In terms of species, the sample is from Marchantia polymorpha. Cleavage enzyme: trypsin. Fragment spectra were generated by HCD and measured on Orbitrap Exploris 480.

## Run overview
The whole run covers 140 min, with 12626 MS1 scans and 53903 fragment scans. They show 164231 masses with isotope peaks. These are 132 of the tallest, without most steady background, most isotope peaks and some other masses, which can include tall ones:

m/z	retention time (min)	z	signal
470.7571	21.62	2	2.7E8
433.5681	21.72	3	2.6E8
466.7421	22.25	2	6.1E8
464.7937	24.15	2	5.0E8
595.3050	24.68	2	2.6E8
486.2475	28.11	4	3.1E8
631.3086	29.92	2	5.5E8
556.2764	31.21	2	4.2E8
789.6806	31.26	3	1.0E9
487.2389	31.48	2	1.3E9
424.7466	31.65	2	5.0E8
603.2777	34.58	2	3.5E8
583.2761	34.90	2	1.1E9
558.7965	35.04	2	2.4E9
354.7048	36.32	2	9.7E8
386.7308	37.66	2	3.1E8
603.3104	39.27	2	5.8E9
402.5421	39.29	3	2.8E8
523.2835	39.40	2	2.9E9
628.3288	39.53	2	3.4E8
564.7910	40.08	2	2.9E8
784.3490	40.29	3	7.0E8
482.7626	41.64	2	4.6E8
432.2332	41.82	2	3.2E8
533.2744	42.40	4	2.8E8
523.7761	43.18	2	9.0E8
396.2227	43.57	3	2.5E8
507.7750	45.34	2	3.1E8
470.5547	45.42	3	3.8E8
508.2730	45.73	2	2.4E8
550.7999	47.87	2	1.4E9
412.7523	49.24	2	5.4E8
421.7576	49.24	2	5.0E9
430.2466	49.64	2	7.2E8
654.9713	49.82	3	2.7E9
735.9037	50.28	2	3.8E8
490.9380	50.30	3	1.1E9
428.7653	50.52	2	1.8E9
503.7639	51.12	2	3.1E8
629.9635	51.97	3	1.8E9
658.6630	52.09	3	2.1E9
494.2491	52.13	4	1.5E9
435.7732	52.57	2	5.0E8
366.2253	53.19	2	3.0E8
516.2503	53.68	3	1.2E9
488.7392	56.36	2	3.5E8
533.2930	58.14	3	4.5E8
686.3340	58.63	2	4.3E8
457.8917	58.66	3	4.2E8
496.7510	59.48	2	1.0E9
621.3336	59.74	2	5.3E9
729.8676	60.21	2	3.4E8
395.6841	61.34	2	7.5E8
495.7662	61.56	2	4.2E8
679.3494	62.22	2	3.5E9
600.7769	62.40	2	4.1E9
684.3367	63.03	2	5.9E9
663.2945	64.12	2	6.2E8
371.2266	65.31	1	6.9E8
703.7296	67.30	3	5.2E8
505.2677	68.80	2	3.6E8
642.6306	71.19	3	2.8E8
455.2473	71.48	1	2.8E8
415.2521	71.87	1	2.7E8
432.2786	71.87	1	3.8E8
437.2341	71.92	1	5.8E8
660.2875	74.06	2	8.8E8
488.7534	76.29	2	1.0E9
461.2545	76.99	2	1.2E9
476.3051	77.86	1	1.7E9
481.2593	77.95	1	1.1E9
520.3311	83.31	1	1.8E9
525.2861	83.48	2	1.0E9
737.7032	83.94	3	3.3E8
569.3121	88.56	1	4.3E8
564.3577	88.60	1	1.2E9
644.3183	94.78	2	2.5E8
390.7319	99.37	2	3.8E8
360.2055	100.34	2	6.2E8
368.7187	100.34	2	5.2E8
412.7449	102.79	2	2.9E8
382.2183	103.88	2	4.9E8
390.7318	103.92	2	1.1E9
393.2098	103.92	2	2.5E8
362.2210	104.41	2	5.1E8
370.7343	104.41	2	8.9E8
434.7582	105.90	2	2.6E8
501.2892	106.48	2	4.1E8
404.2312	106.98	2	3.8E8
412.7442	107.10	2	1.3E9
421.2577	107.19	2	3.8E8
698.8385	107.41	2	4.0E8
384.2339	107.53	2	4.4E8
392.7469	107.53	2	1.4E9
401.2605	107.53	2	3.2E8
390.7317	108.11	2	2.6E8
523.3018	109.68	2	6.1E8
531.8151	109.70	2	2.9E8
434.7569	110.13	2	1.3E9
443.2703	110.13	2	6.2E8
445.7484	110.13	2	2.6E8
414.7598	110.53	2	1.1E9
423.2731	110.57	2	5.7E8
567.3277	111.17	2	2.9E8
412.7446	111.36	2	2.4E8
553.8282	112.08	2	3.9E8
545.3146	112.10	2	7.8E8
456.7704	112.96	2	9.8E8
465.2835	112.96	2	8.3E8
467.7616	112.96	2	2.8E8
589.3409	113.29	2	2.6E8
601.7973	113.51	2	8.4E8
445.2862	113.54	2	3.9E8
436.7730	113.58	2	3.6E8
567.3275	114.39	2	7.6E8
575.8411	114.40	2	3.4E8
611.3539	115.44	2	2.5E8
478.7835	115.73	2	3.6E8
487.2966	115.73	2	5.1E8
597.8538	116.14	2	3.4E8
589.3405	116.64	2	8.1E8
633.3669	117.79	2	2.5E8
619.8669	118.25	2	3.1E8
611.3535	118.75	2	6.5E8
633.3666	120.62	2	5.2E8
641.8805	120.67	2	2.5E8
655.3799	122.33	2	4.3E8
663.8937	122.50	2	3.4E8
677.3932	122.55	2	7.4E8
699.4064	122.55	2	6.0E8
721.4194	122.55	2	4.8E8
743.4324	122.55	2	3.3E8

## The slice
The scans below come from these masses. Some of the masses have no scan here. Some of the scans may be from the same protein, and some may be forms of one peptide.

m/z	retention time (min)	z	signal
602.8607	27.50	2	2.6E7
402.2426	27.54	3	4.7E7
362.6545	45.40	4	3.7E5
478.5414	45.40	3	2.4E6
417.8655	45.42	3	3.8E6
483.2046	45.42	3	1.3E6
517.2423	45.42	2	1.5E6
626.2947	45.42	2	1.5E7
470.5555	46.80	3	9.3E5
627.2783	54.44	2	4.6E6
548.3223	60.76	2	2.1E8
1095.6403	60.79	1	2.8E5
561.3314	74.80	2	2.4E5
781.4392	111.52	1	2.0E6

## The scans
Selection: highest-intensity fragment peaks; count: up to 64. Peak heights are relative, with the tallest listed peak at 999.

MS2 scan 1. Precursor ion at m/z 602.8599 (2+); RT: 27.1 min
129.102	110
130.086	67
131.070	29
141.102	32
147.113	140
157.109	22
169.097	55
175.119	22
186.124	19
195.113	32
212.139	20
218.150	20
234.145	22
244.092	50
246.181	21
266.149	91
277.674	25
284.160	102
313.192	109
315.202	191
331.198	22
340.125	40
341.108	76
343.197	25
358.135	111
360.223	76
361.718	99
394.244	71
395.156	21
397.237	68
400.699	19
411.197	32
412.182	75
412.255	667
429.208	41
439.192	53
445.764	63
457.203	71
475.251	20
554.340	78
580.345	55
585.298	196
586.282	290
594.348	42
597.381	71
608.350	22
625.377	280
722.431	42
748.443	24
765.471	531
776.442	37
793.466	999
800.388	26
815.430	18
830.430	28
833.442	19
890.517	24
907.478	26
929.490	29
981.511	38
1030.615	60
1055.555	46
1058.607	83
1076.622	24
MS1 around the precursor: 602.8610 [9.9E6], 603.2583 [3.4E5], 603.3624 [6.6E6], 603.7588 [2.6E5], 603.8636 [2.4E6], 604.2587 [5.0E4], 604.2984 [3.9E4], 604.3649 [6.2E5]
Peak labels: y1-H2O (129.102), y1-NH3 (130.086), int AP-CO (141.102), y1 (147.113), int AP (169.097), int PP (195.113), y2 (218.150), int PAP (266.149), b6(2+) (313.192), y3 (315.202), b7(2+) (361.718), y4-H2O (394.244), b8(2+) (397.237), y4 (412.255), b9(2+) (445.764), b5 (554.340), y6 (580.345), precursor-NH3(2+) (594.348), a6 (597.381), b6-NH3 (608.350), b6 (625.377), b7 (722.431), a8 (765.471), b8-NH3 (776.442), b8 (793.466), y9-NH3 (833.442), b9 (890.517), a11 (1030.615), b11 (1058.607)
Assignment: RVVAQAPAPPAK
Confidence: very strong, 99%
Alternative assignments: none in contention

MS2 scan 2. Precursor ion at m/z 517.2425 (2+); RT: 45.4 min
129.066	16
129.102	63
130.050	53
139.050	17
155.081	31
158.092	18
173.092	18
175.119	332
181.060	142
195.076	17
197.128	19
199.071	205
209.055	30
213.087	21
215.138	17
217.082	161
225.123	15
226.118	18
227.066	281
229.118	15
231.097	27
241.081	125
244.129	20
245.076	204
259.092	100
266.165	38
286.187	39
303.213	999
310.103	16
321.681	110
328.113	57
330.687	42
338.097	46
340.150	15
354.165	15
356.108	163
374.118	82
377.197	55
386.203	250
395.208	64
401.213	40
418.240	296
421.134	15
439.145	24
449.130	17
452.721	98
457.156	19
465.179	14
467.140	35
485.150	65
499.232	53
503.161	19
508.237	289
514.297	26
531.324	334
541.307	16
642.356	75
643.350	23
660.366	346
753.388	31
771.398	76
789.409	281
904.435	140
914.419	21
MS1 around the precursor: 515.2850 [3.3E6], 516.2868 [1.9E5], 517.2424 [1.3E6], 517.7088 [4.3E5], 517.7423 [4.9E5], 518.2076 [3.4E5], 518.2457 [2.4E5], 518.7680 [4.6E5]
Peak labels: y1-NH3 (158.092), y1 (175.119), a2 (217.082), b2-H2O (227.066), int LD (229.118), int EE-CO (231.097), int EE-H2O (241.081), int DK (244.129), b2 (245.076), int EE (259.092), y4(2+) (266.165), y2-NH3 (286.187), y2 (303.213), y5-H2O(2+) (321.681), y5(2+) (330.687), b3-H2O (356.108), b3 (374.118), y6-H2O(2+) (386.203), y6(2+) (395.208), y3-NH3 (401.213), y3 (418.240), y7(2+) (452.721), b4-H2O (485.150), b4 (503.161), precursor-H2O(2+) (508.237), y4-NH3 (514.297), y4 (531.324), y5-H2O (642.356), y5 (660.366), y6-H2O (771.398), y6 (789.409), y7 (904.435)
Assignment: EDEELDKR
Confidence: very strong, 99%
Alternative assignments: none in contention

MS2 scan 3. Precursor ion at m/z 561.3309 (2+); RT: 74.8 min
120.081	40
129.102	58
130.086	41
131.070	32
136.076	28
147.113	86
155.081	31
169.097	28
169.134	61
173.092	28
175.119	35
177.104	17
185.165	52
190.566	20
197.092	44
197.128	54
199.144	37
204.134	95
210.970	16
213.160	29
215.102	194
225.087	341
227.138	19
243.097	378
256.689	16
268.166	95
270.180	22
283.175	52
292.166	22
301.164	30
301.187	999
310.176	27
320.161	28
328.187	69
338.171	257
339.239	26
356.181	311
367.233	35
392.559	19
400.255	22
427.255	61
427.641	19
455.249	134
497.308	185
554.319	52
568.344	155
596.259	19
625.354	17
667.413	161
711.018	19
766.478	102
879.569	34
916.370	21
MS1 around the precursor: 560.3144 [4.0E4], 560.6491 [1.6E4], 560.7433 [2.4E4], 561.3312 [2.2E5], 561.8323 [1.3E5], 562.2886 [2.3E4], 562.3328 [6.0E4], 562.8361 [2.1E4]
Peak labels: y1-H2O (129.102), y1-NH3 (130.086), y1 (147.113), int PG (155.081), int AP (169.097), int PV-CO (169.134), int LV-CO (185.165), int PV (197.128), int VV (199.144), y2 (204.134), int LV (213.160), a2 (215.102), b2-H2O (225.087), b2 (243.097), int VAP (268.166), int VVA (270.180), y3-H2O (283.175), y3 (301.187), a3 (328.187), b3-H2O (338.171), b3 (356.181), int VVAP (367.233), y4 (400.255), a4 (427.255), b4 (455.249), y5 (497.308), b5 (554.319), y6 (568.344), b6 (625.354), y7 (667.413), y8 (766.478), y9 (879.569)
Assignment: (+26.02)-ESLVVAPVPGK
Confidence: strong, 90%
Alternative assignments: none in contention

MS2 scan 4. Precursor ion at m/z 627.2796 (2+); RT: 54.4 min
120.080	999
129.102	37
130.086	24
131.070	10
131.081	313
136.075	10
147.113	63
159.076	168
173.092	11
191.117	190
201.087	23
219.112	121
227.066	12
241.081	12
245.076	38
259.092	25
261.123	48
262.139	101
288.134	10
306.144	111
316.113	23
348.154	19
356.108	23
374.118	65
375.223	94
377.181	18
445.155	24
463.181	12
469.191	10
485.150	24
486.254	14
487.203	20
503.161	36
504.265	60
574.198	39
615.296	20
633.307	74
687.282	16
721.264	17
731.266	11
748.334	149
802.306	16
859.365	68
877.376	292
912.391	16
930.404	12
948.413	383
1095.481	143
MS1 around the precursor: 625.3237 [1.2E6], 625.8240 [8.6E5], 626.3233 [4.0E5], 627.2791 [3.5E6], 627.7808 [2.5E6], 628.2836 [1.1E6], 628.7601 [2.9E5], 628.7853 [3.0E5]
Peak labels: imm(F) (120.080), y1-H2O (129.102), y1-NH3 (130.086), a2 (131.081), y1 (147.113), b2 (159.076), int AE-CO (173.092), int AF-CO (191.117), int AE (201.087), int AF (219.112), int ED-H2O (227.066), int EE-H2O (241.081), int ED (245.076), int EE (259.092), y2 (262.139), b3-H2O (288.134), b3 (306.144), int AED (316.113), int FAE (348.154), int EDE-H2O (356.108), int EDE (374.118), y3 (375.223), b4 (377.181), int AEDE (445.155), int FAED (463.181), y4-H2O (486.254), int DEEL (487.203), int EDEE (503.161), y4 (504.265), y5-H2O (615.296), y5 (633.307), y6 (748.334), y7-H2O (859.365), y7 (877.376), y8-H2O (930.404), y8 (948.413), y9 (1095.481)
Assignment: SAFAEDEELDK
Confidence: very strong, 99%
Alternative assignments: none in contention

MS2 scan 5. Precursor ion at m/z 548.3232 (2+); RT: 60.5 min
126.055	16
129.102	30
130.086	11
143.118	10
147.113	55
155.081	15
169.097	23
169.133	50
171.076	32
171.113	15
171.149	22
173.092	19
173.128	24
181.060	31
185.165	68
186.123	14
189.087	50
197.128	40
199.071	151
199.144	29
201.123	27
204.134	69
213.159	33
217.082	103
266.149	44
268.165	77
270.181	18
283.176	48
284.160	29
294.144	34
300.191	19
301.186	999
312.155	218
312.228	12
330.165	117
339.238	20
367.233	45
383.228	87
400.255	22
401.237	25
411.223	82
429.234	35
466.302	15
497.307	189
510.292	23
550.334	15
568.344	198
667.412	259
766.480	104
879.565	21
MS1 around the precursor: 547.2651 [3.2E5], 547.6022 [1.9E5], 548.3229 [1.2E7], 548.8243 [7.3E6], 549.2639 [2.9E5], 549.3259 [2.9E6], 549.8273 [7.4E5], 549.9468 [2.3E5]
Relative to scan 3, this peptide measures about 26.02 Da lighter. The peaks in common include that scan's y2, y3, y4, y5, y6, y7, y8 and y9. Shifted by that mass: scan 3's b2 to 217.082, b3 to 330.165, b4 to 429.234.
Peak labels: y1-H2O (129.102), y1-NH3 (130.086), int VA-CO (143.118), y1 (147.113), int PG (155.081), int AP (169.097), int PV-CO (169.133), int VA (171.113), int VV-CO (171.149), int SL-CO (173.128), int LV-CO (185.165), y2-H2O (186.123), a2 (189.087), int PV (197.128), b2-H2O (199.071), int VV (199.144), int SL (201.123), y2 (204.134), int LV (213.159), b2 (217.082), int VAP (268.165), int VVA (270.181), y3-H2O (283.176), y3-NH3 (284.160), int SLV (300.191), y3 (301.186), b3-H2O (312.155), int LVV (312.228), b3 (330.165), int VVAP (367.233), y4-NH3 (383.228), y4 (400.255), a4 (401.237), b4-H2O (411.223), b4 (429.234), y5 (497.307), b5-H2O (510.292), y6 (568.344), y7 (667.412), y8 (766.480), y9 (879.565)
Assignment: ESLVVAPVPGK
Confidence: very strong, 99%
Alternative assignments: none in contention

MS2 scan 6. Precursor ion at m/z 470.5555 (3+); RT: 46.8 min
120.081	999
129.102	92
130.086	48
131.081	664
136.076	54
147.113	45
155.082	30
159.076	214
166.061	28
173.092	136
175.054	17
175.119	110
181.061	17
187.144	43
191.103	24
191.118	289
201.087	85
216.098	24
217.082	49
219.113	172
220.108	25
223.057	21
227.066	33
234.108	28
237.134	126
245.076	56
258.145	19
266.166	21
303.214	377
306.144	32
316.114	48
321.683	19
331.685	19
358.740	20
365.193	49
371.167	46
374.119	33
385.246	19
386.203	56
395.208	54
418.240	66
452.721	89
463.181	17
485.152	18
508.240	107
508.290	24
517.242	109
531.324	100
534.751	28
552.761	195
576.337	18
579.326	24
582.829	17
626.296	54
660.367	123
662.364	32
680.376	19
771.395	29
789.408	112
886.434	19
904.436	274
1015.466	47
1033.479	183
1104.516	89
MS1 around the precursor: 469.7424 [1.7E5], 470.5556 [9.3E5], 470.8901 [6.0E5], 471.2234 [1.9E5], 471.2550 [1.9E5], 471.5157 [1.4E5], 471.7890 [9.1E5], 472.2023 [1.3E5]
Relative to scan 4, this peptide measures about 156.10 Da heavier. Recurring here: scan 4's b2 and b3. Moved by the same mass: scan 4's y1 to 303.214 (y2 here), y2 to 418.240 (y3 here), y3 to 531.324 (y4 here), y4 to 660.367 (y5 here), y5 to 789.408 (y6 here).
Peak labels: imm(F) (120.081), a2 (131.081), b2 (159.076), int AE-CO (173.092), y1 (175.119), int AF-CO (191.118), int AE (201.087), int ED-CO (217.082), int AF (219.113), int ED-H2O (227.066), int ED (245.076), y4(2+) (266.166), y2 (303.214), b3 (306.144), int AED (316.114), y5-H2O(2+) (321.683), int EDE (374.119), y6-H2O(2+) (386.203), y6(2+) (395.208), y3 (418.240), y7(2+) (452.721), int FAED (463.181), y8-H2O(2+) (508.240), y8(2+) (517.242), y4 (531.324), y9(2+) (552.761), y10(2+) (626.296), y5 (660.367), y6-H2O (771.395), y6 (789.408), y7 (904.436), y8-H2O (1015.466), y8 (1033.479), y9 (1104.516)
Assignment: SAFAEDEELDKR
Confidence: very strong, 99%
Alternative assignments: none in contention

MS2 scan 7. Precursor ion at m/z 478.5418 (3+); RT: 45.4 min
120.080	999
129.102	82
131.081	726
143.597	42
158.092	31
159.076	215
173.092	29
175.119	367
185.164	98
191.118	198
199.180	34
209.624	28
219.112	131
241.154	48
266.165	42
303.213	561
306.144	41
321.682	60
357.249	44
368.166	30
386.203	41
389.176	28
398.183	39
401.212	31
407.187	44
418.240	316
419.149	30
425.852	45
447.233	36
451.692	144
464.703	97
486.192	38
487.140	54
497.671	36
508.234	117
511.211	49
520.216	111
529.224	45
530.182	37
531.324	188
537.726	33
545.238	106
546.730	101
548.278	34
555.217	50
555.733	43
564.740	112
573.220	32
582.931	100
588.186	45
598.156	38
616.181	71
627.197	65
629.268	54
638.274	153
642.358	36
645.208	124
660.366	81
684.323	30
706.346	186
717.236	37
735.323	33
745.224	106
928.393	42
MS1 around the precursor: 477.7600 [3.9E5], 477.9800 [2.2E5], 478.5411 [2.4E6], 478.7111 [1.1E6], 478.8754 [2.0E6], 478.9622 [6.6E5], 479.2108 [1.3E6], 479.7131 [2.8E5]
Relative to scan 6, this peptide measures about 23.96 Da heavier. Recurring here: scan 6's b2, b3, y1, y2, y3, y4, y4(2+) and y5. Shifted by that mass, divided by the ion's charge: scan 6's y6(2+) to 407.187, y7 to 928.393, y7(2+) to 464.703, y8(2+) to 529.224, y9(2+) to 564.740.
Peak labels: imm(F) (120.080), a2 (131.081), y2-NH3(2+) (143.597), y1-NH3 (158.092), b2 (159.076), y1 (175.119), int AF-CO (191.118), y3(2+) (209.624), int AF (219.112), y4(2+) (266.165), y2 (303.213), b3 (306.144), y5-H2O(2+) (321.682), y6-H2O(2+) (398.183), y3-NH3 (401.212), y6(2+) (407.187), y3 (418.240), y10(3+) (425.852), y7(2+) (464.703), y8-H2O(2+) (520.216), y8(2+) (529.224), y4 (531.324), y9-H2O(2+) (555.733), y9(2+) (564.740), y10-H2O(2+) (629.268), y10(2+) (638.274), y5-H2O (642.358), y5 (660.366), y7 (928.393)
Assignment: SAFAEDEELDKR plus an aluminium ion in place of three protons (+23.958 Da), site not determined
Confidence: strong, 90%
Alternative assignments: none in contention

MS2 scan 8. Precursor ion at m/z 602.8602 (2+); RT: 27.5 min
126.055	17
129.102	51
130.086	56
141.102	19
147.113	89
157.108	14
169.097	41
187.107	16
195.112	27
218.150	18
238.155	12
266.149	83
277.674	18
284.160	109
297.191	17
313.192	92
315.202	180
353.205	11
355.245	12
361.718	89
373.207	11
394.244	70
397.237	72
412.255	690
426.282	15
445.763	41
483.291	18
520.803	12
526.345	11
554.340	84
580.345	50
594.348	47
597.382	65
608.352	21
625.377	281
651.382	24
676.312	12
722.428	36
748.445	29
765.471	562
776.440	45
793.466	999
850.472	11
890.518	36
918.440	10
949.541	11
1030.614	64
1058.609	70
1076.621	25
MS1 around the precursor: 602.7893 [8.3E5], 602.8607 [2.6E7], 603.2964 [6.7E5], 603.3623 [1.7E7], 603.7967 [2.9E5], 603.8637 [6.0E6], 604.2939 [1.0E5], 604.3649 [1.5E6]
Same precursor as scan 1 and at about the same time. Recurring here: scan 1's b9, b9(2+), b11, y1, y2, y3, y4 and y6.
Peak labels: y1-H2O (129.102), y1-NH3 (130.086), int AP-CO (141.102), y1 (147.113), int AP (169.097), int PP (195.112), y2 (218.150), int PAP (266.149), y3-H2O (297.191), b6(2+) (313.192), y3 (315.202), b7-NH3(2+) (353.205), b3 (355.245), b7(2+) (361.718), y4-H2O (394.244), b8(2+) (397.237), y4 (412.255), b4 (426.282), b9(2+) (445.763), y5 (483.291), b11-H2O(2+) (520.803), a5 (526.345), b5 (554.340), y6 (580.345), precursor-NH3(2+) (594.348), a6 (597.382), b6-NH3 (608.352), b6 (625.377), y7 (651.382), b7 (722.428), a8 (765.471), b8-NH3 (776.440), b8 (793.466), y9 (850.472), b9 (890.518), y10 (949.541), a11 (1030.614), b11 (1058.609)
Assignment: RVVAQAPAPPAK
Confidence: very strong, 99%
Alternative assignments: none in contention

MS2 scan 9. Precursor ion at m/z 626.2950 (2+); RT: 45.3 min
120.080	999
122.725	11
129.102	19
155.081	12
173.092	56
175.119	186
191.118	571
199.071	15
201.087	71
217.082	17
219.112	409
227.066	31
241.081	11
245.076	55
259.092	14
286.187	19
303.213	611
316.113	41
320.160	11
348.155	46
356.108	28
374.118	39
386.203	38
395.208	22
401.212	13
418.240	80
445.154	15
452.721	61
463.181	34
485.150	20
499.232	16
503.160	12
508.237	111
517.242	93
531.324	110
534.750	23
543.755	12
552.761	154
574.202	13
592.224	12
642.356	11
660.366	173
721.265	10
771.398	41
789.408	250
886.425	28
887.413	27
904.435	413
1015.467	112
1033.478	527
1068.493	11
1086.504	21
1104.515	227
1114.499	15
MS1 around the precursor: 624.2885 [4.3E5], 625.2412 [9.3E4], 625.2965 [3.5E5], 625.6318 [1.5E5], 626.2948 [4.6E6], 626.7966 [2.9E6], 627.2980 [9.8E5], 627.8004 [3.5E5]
Relative to scan 6, the neutral mass is about 158.07 Da lighter. Shared peaks include that scan's y6, y6(2+), y7, y7(2+), y8, y8(2+), y9 and y9(2+).
Peak labels: imm(F) (120.080), int AE-CO (173.092), y1 (175.119), a2 (191.118), int AE (201.087), int ED-CO (217.082), b2 (219.112), int ED-H2O (227.066), int EE-H2O (241.081), int ED (245.076), int EE (259.092), y2-NH3 (286.187), y2 (303.213), int AED (316.113), a3 (320.160), b3 (348.155), int EDE-H2O (356.108), int EDE (374.118), y6-H2O(2+) (386.203), y6(2+) (395.208), y3-NH3 (401.212), y3 (418.240), int AEDE (445.154), y7(2+) (452.721), b4 (463.181), int EDEE (503.160), y8-H2O(2+) (508.237), y8(2+) (517.242), y4 (531.324), y9-H2O(2+) (543.755), y9(2+) (552.761), b5 (592.224), y5-H2O (642.356), y5 (660.366), b6 (721.265), y6-H2O (771.398), y6 (789.408), y7-H2O (886.425), y7-NH3 (887.413), y7 (904.435), y8-H2O (1015.467), y8 (1033.478), y9-H2O (1086.504), y9 (1104.515)
Assignment: FAEDEELDKR
Confidence: very strong, 99%
Alternative assignments: none in contention

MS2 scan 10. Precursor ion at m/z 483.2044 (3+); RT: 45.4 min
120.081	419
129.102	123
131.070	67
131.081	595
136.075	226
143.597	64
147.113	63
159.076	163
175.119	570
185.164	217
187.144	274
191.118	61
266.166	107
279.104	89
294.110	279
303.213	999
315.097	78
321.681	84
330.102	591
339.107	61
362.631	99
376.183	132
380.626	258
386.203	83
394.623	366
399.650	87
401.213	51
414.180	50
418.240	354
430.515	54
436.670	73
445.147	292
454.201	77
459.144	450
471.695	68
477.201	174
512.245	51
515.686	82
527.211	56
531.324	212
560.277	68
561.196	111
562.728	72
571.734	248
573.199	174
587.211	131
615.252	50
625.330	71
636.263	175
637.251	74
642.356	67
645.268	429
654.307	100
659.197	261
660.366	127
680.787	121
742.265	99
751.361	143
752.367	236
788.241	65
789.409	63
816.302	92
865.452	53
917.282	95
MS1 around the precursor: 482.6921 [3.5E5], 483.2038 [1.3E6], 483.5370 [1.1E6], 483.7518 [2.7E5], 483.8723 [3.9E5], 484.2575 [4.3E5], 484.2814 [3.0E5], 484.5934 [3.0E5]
Relative to scan 6, the neutral mass is about 37.95 Da heavier. Shared peaks include scan 6's b2, y1, y2, y3, y4, y4(2+), y5 and y6. Moved by the same mass, divided by the ion's charge: that scan's y7(2+) to 471.695, y9(2+) to 571.734, y10(2+) to 645.268.
Peak labels: imm(F) (120.081), a2 (131.081), y2-NH3(2+) (143.597), b2 (159.076), y1 (175.119), y4(2+) (266.166), y2 (303.213), y5-H2O(2+) (321.681), y6-H2O(2+) (386.203), y3-NH3 (401.213), y3 (418.240), y10(3+) (430.515), y7(2+) (471.695), precursor-H2O(3+) (477.201), y8-H2O(2+) (527.211), y4 (531.324), y9-H2O(2+) (562.728), y9(2+) (571.734), y10-H2O(2+) (636.263), b11(2+) (637.251), y5-H2O (642.356), y10(2+) (645.268), b6 (659.197), y5 (660.366), y11(2+) (680.787), b7 (788.241), y6 (789.409), b8 (917.282)
Assignment: SAFAEDEELDKR + a calcium ion in place of two protons (+37.947 Da) (site open)
Confidence: strong, 90%
Alternative assignments: none in contention

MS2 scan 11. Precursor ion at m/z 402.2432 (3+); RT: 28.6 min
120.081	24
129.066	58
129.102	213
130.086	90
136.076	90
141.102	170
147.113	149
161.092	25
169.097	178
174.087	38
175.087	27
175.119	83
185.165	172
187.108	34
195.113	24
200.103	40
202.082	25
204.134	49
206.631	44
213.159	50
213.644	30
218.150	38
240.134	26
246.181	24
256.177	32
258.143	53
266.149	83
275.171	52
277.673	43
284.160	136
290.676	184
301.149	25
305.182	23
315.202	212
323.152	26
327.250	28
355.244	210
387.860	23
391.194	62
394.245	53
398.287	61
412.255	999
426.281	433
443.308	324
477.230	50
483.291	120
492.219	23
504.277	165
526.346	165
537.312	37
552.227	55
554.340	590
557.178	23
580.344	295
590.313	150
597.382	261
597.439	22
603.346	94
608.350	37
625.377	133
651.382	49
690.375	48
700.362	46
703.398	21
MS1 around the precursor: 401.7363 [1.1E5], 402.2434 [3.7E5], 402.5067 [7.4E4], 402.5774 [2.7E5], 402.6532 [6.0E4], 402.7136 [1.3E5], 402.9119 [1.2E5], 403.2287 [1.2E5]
Same neutral mass as scan 8, in a different charge state. Recurring here: that scan's b6, y1, y2, y3, y4, y5, y6 and y7.
Peak labels: b2-NH3(2+) (120.081), y1-H2O (129.102), y1-NH3 (130.086), int AP-CO (141.102), y1 (147.113), int AP (169.097), int PP (195.113), int AQ (200.103), y4(2+) (206.631), b4(2+) (213.644), y2 (218.150), int APA (240.134), b2 (256.177), int PAP (266.149), b5(2+) (277.673), y6(2+) (290.676), y3 (315.202), a3 (327.250), b3 (355.244), y4-H2O (394.245), a4 (398.287), y4 (412.255), b4 (426.281), y5 (483.291), a5 (526.346), b5-NH3 (537.312), b5 (554.340), y6 (580.344), a6 (597.382), b6-NH3 (608.350), b6 (625.377), y7 (651.382)
Assignment: RVVAQAPAPPAK
Confidence: very strong, 99%
Alternative assignments: none in contention

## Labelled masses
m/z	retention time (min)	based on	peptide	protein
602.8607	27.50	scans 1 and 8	RVVAQAPAPPAK	Eukaryotic translation initiation factor 5B (A0A176VVP8)
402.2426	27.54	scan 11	RVVAQAPAPPAK	Eukaryotic translation initiation factor 5B (A0A176VVP8)
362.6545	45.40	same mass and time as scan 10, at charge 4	SAFAEDEELDKR with a calcium ion in place of two protons (+37.947 Da) (unlocalised)	Eukaryotic translation initiation factor 5B (A0A176VVP8)
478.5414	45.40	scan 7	SAFAEDEELDKR with an aluminium ion in place of three protons (+23.958 Da) (unlocalised)	Eukaryotic translation initiation factor 5B (A0A176VVP8)
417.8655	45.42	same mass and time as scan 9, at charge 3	FAEDEELDKR	Eukaryotic translation initiation factor 5B (A0A176VVP8)
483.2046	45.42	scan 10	SAFAEDEELDKR with a calcium ion in place of two protons (+37.947 Da); the site is not settled	Eukaryotic translation initiation factor 5B (A0A176VVP8)
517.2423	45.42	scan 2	EDEELDKR	Eukaryotic translation initiation factor 5B (A0A176VVP8)
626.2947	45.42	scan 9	FAEDEELDKR	Eukaryotic translation initiation factor 5B (A0A176VVP8)
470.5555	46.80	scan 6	SAFAEDEELDKR	Eukaryotic translation initiation factor 5B (A0A176VVP8)
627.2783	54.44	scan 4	SAFAEDEELDK	Eukaryotic translation initiation factor 5B (A0A176VVP8)
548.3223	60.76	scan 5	ESLVVAPVPGK	Eukaryotic translation initiation factor 5B (A0A176VVP8)
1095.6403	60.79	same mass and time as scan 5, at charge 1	ESLVVAPVPGK	Eukaryotic translation initiation factor 5B (A0A176VVP8)
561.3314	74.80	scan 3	(+26.02)-ESLVVAPVPGK	Eukaryotic translation initiation factor 5B (A0A176VVP8)
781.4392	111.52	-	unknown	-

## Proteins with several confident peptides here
- Scans 1, 2, 3, 4, 5, 6, 7, 8, 9, 10 and 11: 6 peptides of Eukaryotic translation initiation factor 5B (AXG93_4242s1090, A0A176VVP8). These scans cover residues 826-848 and 852-863 of its 1601 residues.